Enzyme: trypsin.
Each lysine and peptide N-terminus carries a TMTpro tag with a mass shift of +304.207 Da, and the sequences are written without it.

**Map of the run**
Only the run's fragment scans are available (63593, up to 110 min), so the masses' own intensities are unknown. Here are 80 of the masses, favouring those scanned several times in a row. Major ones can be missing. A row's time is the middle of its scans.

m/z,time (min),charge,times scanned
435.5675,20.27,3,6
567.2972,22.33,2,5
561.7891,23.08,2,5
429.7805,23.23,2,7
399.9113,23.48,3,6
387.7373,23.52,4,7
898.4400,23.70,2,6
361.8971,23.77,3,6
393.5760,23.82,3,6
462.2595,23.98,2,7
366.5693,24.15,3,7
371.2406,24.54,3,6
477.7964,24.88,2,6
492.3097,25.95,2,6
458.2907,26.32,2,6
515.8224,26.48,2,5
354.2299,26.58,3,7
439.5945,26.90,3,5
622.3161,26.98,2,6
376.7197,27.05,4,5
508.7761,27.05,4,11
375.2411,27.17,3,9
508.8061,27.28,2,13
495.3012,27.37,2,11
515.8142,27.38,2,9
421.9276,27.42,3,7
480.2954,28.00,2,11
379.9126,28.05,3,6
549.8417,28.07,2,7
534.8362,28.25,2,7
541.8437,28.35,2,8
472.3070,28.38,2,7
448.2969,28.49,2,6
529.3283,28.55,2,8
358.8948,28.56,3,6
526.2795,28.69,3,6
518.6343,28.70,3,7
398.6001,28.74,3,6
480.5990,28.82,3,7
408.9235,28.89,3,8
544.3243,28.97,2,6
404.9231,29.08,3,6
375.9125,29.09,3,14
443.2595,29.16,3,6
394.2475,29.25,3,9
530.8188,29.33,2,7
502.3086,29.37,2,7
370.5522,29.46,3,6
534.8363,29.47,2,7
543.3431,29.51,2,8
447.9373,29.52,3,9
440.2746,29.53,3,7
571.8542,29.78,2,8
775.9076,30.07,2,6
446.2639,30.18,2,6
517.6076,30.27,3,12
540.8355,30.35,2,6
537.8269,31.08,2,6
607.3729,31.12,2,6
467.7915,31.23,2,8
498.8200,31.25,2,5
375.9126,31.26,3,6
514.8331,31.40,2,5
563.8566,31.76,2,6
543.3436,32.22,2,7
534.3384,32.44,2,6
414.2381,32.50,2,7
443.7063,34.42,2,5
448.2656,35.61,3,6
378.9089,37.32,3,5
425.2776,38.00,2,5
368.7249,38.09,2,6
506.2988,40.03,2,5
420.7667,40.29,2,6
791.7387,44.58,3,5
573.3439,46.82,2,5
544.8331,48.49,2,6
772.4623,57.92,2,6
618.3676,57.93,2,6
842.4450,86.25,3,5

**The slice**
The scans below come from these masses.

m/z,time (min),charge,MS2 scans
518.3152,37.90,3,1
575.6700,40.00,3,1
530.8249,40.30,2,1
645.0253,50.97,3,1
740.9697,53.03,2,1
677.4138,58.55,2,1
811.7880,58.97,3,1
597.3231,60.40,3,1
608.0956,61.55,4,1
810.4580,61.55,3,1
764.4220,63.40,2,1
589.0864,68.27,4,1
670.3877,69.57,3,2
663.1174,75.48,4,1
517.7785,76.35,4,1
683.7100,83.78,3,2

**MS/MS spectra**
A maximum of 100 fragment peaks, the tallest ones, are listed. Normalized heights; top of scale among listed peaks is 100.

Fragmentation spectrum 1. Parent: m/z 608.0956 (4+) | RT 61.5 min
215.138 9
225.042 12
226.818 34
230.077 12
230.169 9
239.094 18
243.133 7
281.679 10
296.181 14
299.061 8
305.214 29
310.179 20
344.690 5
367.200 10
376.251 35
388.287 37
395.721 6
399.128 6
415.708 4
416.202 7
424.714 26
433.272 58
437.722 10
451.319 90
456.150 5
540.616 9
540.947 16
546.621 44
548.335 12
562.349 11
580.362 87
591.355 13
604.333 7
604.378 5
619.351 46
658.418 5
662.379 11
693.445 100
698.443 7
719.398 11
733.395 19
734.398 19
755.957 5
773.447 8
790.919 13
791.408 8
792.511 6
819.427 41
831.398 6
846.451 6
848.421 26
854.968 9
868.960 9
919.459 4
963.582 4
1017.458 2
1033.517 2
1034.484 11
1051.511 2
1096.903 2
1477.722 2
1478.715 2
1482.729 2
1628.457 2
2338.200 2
Shortlist:
1. AGWNDADKNGVLEK | 99%
What each peak is: y3 693.445, y1 451.319, y2 580.362, b2 433.272, b3 619.351, b10^2 819.427, b1 376.251, tag ion 305.214, b5 848.421, int DADK 734.398, b4 733.395, b9^2 790.919, a3 591.355, int DK 548.335, int ND 230.077, int DKNG 719.398, int DKN 662.379, y2-H2O 562.349, b7 1034.484, y2-H2O^2 281.679, b11^2 868.960, int LE-CO 215.138, int LE 243.133, y7^2 698.443, b5-NH3 831.398, y4 792.511, y8^2 755.957, b6 919.459, y6 963.582, b7-NH3 1017.458

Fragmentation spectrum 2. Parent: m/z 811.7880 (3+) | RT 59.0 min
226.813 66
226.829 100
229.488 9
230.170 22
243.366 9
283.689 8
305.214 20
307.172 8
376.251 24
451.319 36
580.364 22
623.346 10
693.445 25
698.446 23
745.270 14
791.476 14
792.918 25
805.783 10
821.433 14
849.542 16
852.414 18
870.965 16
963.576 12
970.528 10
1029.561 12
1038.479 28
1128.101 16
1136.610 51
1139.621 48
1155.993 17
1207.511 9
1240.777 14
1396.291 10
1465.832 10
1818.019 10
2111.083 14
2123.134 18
Compared with scan 1, the neutral mass is about 3.99 Da heavier. Recurring here: that scan's b1, y1, y2, y3, y6 and y7^2. Shifted by that mass, divided by the ion's charge: that scan's b3 to 623.346, b5 to 852.414, b7 to 1038.479, b9^2 to 792.918, b10^2 to 821.433.
Shortlist:
1. AGW(+3.99)NDADKNGVLEK | 90%
What each peak is: y1 451.319, b7 1038.479, y3 693.445, b9^2 792.918, b1 376.251, y7^2 698.446, y2 580.364, tag ion 305.214, b5 852.414, b11^2 870.965, y5 849.542, y9^2 791.476, b10^2 821.433, y6 963.576, y13^2 1029.561, b3 623.346, prec-H2O^3 805.783

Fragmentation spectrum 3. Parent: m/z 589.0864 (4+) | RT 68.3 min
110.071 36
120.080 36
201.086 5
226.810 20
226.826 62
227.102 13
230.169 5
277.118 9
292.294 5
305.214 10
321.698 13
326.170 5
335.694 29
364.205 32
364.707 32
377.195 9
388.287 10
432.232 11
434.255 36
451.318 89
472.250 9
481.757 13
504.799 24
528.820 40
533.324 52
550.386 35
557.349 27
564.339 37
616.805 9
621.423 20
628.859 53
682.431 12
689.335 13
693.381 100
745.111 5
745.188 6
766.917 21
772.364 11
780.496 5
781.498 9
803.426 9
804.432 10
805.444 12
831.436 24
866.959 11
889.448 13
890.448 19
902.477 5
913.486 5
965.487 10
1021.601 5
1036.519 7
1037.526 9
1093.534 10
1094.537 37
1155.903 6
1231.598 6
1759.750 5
Shortlist:
1. SMTKAEEFEAAVK | 99%
What each peak is: b7^2 693.381, y1 451.318, b6^2 628.859, b4^2 528.820, b5^2 564.339, imm. F 120.080, y2 550.386, b9^2 831.436, b8^2 766.917, y3 621.423, b10^2 866.959, tag ion 305.214, int EF 277.118, b11^2 902.477, int AE 201.086
Another precursor seems to contribute: EVHGFSIQEWAR/3 at m/z 588.31, with y3 432.232, b2 533.324, y5 689.335, y7 889.448, y8 1036.519, y9 1093.534

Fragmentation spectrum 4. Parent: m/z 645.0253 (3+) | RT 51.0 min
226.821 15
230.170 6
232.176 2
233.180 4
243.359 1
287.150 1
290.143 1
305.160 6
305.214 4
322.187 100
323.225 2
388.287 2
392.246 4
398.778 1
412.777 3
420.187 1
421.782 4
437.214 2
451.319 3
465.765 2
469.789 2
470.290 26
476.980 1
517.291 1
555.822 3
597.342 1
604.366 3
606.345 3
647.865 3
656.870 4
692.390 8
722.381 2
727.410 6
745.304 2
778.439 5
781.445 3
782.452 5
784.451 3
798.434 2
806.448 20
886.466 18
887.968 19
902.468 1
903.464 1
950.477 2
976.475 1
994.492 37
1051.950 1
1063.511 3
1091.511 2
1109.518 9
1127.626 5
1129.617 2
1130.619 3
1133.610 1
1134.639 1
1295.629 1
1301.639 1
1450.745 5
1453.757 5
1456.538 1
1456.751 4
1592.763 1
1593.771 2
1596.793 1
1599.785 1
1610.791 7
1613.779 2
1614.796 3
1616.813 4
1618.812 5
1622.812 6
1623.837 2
Shortlist:
1. SKN(+0.98)GNTTAIDFR | 99%
What each peak is: y2 322.187, y9 994.492, b3^2 470.290, b10^2 806.448, y10 1109.518, b8^2 692.390, y2-NH3 305.160, tag ion 305.214, b7^2 656.870, b1 392.246, b7-H2O^2 647.865, b2^2 412.777, b5^2 555.822, b6^2 606.345, y3 437.214, y6 722.381, y10-H2O 1091.511, y9-H2O 976.475, b6-H2O^2 597.342, y3-NH3 420.187

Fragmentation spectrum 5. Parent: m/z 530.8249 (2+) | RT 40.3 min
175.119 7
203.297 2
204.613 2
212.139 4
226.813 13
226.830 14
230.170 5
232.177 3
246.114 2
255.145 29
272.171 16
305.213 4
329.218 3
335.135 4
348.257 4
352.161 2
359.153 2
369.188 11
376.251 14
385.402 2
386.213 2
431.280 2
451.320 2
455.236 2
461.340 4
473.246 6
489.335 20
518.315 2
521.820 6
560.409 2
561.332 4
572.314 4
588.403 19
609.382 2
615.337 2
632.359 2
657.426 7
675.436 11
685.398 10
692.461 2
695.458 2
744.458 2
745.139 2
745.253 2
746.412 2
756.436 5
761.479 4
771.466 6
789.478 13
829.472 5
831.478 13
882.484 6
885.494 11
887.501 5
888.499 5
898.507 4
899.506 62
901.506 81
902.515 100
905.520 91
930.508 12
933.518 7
Shortlist:
1. ALVSNPR | 99%
What each peak is: y2-NH3 255.145, b2 489.335, b3 588.403, y2 272.171, b1 376.251, b5 789.478, b4 675.436, y3-NH3 369.188, y6 685.398, y1 175.119, b4-H2O 657.426, prec-H2O^2 521.820, y4 473.246, b5-H2O 771.466, y5 572.314, a2 461.340, tag ion 305.213, a5 761.479, a1 348.257, a3 560.409, y3 386.213, y4-H2O 455.236

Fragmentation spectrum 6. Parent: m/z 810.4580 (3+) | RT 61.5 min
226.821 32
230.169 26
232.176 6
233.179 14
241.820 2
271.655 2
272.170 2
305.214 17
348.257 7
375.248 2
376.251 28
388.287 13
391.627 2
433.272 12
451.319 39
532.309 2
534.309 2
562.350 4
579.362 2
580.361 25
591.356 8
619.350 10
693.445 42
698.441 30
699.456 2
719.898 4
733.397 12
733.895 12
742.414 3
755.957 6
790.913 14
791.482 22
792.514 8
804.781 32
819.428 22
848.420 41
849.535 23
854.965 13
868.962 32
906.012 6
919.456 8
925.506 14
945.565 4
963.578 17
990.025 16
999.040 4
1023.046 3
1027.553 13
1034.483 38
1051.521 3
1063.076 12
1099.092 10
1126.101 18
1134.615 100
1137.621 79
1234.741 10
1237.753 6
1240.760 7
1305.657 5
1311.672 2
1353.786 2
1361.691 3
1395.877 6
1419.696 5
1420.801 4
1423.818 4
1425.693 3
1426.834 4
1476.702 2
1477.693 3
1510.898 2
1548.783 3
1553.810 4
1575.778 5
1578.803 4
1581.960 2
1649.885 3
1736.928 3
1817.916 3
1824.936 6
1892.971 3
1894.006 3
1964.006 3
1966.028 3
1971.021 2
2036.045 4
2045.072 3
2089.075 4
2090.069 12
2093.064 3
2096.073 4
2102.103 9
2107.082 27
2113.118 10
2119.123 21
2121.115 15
The same neutral mass as scan 1, at another charge and at about the same time. Shared peaks include that scan's b11^2, y1, y2, y3, y4, y6, y7^2 and y8^2.
Shortlist:
1. AGWNDADKNGVLEK | 99%
What each peak is: y3 693.445, b5 848.420, y1 451.319, b7 1034.483, prec-NH3^3 804.781, b11^2 868.962, y7^2 698.441, b1 376.251, y2 580.361, y5 849.535, b10^2 819.428, y6 963.578, tag ion 305.214, b13^2 990.025, b9^2 790.913, b12^2 925.506, y13^2 1027.553, b8^2 733.895, b2 433.272, b4 733.397, b3 619.350, a3 591.356, b6 919.456, y4 792.514, a1 348.257, y11^2 906.012, y7 1395.877, y8^2 755.957, y2-H2O 562.350, y12^2 999.040, y6-H2O 945.565, b11 1736.928, y8 1510.898

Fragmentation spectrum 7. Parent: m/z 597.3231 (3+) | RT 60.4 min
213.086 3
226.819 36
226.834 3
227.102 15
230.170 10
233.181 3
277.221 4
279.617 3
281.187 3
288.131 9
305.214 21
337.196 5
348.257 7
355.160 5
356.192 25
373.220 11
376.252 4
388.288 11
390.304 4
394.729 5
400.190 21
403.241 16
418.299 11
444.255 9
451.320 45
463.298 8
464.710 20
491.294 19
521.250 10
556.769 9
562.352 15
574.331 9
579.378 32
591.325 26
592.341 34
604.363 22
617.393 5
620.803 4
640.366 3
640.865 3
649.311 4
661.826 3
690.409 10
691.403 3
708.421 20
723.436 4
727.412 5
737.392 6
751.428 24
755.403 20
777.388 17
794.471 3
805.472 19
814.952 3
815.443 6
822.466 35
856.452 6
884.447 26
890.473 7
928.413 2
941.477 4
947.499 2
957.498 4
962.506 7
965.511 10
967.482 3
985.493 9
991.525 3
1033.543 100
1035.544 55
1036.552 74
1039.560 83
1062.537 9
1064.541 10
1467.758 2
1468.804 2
Shortlist:
1. WTYETPEQK | 99%
What each peak is: y1 451.320, b2 592.341, y2 579.378, prec-H2O^3 591.325, b4 884.447, tag ion 305.214, b3 755.403, y3 708.421, y4 805.472, b1 491.294, y4^2 403.241, y2-NH3 562.352, y3-H2O 690.409, b6-H2O 1064.541, b5 985.493, b2-H2O 574.331, a1 463.298, a4 856.452, b3-H2O 737.392, int PEQ 355.160, a3 727.412, y4-NH3^2 394.729, a5 957.498, b5-H2O 967.482

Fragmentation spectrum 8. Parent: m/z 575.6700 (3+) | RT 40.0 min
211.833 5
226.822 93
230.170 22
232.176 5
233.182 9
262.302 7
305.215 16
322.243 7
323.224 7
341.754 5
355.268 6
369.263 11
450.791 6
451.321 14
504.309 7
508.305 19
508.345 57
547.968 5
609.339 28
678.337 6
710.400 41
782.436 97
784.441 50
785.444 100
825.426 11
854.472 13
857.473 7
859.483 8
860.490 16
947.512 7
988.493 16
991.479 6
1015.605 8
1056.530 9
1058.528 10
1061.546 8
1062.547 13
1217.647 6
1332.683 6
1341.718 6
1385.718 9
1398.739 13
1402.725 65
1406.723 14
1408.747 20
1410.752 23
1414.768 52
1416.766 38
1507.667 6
Shortlist:
1. KYDSDGK | 99%
What each peak is: y2 508.345, y4 710.400, b5^2 609.339, b3^2 508.305, y6 988.493, tag ion 305.215, y1 451.321, b1^2 369.263, y5 825.426, b3 1015.605, b2^2 450.791, b5 1217.647

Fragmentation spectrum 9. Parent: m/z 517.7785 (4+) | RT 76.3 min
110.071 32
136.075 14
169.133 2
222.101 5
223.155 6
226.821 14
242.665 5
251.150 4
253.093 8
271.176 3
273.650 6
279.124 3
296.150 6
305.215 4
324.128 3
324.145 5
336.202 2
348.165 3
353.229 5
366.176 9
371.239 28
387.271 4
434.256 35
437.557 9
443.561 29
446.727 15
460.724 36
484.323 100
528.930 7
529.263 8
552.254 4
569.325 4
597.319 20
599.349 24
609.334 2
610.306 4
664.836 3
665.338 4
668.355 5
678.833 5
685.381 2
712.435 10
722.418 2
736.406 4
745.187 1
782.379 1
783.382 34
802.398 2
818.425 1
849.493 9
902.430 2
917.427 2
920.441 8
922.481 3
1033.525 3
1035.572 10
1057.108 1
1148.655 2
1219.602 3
Shortlist:
1. EYADHIWHIDPVRL | 99%
What each peak is: y4 484.323, b5^2 460.724, b1 434.256, b4 783.382, imm. H 110.071, y5 599.349, b2 597.319, imm. Y 136.075, y6 712.435, y8 1035.572, int DHI 366.176, y7 849.493, int DH 253.093, b10^3+i 529.263, b5 920.441, b10^3 528.930, int WH-CO 296.150, int HI-CO 223.155, b3 668.355, y4^2 242.665, int PVR 353.229, b8^2 678.833, int WH 324.145, int DHIW 552.254, int HI 251.150, y3 387.271, a2 569.325, tag ion 305.215, b7^2 610.306, b6 1033.525, y2-NH3 271.176, int ADH 324.128, b7 1219.602, y9 1148.655, b5-H2O 902.430

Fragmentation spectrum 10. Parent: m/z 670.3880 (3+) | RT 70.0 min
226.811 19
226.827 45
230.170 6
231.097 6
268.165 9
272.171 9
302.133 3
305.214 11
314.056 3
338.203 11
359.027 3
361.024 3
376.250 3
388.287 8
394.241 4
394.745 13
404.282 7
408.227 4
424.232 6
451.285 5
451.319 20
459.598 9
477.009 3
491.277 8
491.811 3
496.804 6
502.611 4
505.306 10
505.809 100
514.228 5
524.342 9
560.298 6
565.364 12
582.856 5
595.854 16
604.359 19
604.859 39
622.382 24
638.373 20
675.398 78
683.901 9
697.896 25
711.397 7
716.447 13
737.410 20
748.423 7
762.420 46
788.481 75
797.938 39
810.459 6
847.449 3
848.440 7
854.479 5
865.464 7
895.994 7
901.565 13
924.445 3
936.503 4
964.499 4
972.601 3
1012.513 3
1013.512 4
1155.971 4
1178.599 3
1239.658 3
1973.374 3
Shortlist:
1. ADIAIIATAQN(+0.98)GNK | 99%
What each peak is: b4 675.398, b5 788.481, y3 622.382, y4 737.410, y1 451.319, b3 604.359, b6 901.565, y2 565.364, tag ion 305.214, b2 491.277, y5 865.464, y5-NH3 848.440, y6 936.503, b1 376.250, b7 972.601

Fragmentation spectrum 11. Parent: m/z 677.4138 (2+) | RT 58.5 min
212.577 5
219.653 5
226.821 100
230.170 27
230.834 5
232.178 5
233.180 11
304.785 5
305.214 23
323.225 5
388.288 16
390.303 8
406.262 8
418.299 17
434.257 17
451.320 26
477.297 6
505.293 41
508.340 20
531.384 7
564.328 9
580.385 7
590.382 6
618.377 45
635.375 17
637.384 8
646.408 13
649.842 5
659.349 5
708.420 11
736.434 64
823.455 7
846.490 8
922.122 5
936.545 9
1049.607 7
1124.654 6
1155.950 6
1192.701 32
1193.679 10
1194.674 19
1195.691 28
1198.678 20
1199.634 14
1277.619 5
Shortlist:
1. LIN(+0.98)AEGK | 98%
What each peak is: y1 451.320, tag ion 305.214, y2 508.340, b1 418.299, b3 646.408, y4 708.420, b5 846.490, a1 390.303, y3 637.384, y5 823.455, b2 531.384

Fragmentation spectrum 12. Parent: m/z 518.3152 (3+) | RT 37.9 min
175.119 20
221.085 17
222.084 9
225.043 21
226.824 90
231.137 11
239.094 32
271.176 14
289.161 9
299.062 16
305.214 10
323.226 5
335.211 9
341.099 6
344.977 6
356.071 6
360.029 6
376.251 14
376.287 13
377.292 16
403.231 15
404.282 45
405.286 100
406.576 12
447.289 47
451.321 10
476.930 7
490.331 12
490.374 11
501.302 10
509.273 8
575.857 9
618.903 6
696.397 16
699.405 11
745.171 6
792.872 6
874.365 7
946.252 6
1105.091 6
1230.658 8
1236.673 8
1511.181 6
Shortlist: no peptide assigned

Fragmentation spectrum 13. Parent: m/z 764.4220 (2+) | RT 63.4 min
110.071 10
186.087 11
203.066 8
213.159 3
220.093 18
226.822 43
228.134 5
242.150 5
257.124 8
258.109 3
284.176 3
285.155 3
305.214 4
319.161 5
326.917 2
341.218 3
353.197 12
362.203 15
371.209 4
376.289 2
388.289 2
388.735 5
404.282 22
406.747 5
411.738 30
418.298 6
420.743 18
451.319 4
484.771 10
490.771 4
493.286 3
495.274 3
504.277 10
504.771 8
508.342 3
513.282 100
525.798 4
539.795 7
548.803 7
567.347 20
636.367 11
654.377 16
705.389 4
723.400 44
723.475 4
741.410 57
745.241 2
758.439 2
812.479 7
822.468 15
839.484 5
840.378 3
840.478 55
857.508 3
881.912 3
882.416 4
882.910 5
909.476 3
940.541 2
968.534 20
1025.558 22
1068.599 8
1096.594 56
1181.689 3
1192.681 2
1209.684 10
Shortlist:
1. VYSSVQGAIVSN | 99%
What each peak is: b4 741.410, b8 1096.594, b5 840.478, b4-H2O 723.400, b1 404.282, b7 1025.558, b2 567.347, b6 968.534, y2 220.093, b3 654.377, b5-H2O 822.468, int QG 186.087, b3-H2O 636.367, b9 1209.684, y2-NH3 203.066, a8 1068.599, int QGA 257.124, a5 812.479, y3 319.161, int VQ 228.134, int GAI 242.150, tag ion 305.214, int VQG 285.155, int IV 213.159, a9 1181.689, int GAIV 341.218, a1 376.289, a6 940.541

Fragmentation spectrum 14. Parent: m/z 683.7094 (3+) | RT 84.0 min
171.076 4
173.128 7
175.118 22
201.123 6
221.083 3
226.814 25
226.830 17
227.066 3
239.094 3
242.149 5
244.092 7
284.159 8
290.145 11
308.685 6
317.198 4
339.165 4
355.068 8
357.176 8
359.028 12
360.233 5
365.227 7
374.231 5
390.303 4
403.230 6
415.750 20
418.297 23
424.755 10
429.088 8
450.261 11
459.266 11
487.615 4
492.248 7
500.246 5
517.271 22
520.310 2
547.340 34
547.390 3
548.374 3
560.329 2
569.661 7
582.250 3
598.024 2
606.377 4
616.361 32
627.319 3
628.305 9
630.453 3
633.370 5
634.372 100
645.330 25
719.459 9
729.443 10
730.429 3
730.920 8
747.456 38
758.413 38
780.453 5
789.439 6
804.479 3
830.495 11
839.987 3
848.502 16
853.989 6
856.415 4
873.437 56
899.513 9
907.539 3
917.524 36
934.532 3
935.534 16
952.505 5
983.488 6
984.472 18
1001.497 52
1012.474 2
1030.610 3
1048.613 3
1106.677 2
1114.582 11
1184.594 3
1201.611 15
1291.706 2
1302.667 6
Shortlist:
1. LESITSLQDLQNLDR | 99%
What each peak is: b3 634.372, y7 873.437, y8 1001.497, b4 747.456, y6 758.413, b6-H2O 917.524, b2 547.340, b3-H2O 616.361, y5 645.330, b1 418.297, y1 175.118, y4 517.271, y8-NH3 984.472, b6 935.534, b5 848.502, y10 1201.611, y2 290.145, b5-H2O 830.495, y9 1114.582, b4-H2O 729.443, a4 719.459, y5-NH3 628.305, int LQD 357.176, y8-H2O^2 492.248, int QD 244.092, int SI-CO 173.128, y3 403.230, y8-H2O 983.488, y11 1302.667, int SI 201.123, y4-NH3 500.246, int LQ 242.149, a1 390.303, a3 606.377, y7-NH3 856.415, y5-H2O 627.319, y10-NH3 1184.594, b7-H2O 1030.610, a6 907.539, b7 1048.613, b9 1291.706

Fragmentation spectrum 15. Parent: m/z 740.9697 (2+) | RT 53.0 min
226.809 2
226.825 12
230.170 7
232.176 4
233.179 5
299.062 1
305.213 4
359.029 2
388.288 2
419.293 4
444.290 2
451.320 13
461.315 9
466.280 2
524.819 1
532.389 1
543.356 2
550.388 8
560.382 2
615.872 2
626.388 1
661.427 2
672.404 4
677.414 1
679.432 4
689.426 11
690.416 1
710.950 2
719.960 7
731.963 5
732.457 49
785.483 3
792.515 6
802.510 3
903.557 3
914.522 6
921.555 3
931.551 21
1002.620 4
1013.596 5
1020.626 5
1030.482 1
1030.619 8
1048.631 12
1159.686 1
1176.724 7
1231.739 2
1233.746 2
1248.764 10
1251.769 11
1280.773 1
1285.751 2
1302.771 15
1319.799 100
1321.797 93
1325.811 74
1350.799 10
Shortlist:
1. RVEIEVK | 99%
What each peak is: prec-NH3^2 732.457, b5 931.551, y1 451.320, b3 689.426, b1 461.315, b6 1030.619, y2 550.388, b5-NH3 914.522, y4 792.515, prec-H2O^2 731.963, b6-NH3 1013.596, y6 1020.626, b3-NH3 672.404, y3 679.432, tag ion 305.213, y6-H2O 1002.620, a5 903.557, b4-NH3 785.483, b4 802.510, y5 921.555, a3 661.427, b2 560.382, b5^2 466.280, b2-NH3 543.356, a2 532.389

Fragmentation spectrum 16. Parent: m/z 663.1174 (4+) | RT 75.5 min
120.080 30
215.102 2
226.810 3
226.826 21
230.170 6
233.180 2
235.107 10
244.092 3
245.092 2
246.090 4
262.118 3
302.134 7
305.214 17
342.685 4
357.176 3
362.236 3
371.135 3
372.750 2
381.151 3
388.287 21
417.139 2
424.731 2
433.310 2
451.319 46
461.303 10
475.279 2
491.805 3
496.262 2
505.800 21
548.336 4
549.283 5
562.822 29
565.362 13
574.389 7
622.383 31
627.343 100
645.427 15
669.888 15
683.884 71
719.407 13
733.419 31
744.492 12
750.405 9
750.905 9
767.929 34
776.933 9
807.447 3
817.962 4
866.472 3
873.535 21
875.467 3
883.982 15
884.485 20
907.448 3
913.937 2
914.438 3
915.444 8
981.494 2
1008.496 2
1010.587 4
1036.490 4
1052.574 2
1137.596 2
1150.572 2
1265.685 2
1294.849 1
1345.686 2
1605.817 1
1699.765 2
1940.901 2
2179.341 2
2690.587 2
Shortlist:
1. GVLAVEHNELVSVDFNGNK | 99%
What each peak is: b9^2 627.343, b10^2 683.884, y1 451.319, b12-H2O^2 767.929, b11^2 733.419, y3 622.383, imm. F 120.080, b8^2 562.822, b7^2 505.800, b6 873.535, b14^2+i 884.485, tag ion 305.214, b14^2 883.982, b4 645.427, y2 565.362, y4-NH3 719.407, b5 744.492, b2 461.303, b12^2 776.933, int SVD 302.134, b3 574.389, b13-NH3^2 817.962, b7 1010.587, y2-NH3 548.336, int NE 244.092, int EHN 381.151, int NEL 357.176, y5-NH3 866.472, int FN 262.118, b14-NH3^2 875.467, b1 362.236, y6-NH3 981.494, int VD 215.102, y9-H2O 1265.685, a2 433.310

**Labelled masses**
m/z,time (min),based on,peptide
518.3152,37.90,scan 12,not assigned
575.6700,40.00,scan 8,KYDSDGK
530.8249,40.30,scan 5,ALVSNPR
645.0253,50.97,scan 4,SKN(+0.98)GNTTAIDFR
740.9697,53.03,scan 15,RVEIEVK
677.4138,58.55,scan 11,LIN(+0.98)AEGK
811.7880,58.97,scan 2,AGW(+3.99)NDADKNGVLEK
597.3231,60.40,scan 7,WTYETPEQK
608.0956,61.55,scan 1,AGWNDADKNGVLEK
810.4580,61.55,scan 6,AGWNDADKNGVLEK
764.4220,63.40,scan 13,VYSSVQGAIVSN
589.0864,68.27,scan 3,SMTKAEEFEAAVK
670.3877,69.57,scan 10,ADIAIIATAQN(+0.98)GNK
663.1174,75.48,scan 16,GVLAVEHNELVSVDFNGNK
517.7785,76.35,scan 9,EYADHIWHIDPVRL
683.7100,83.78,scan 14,LESITSLQDLQNLDR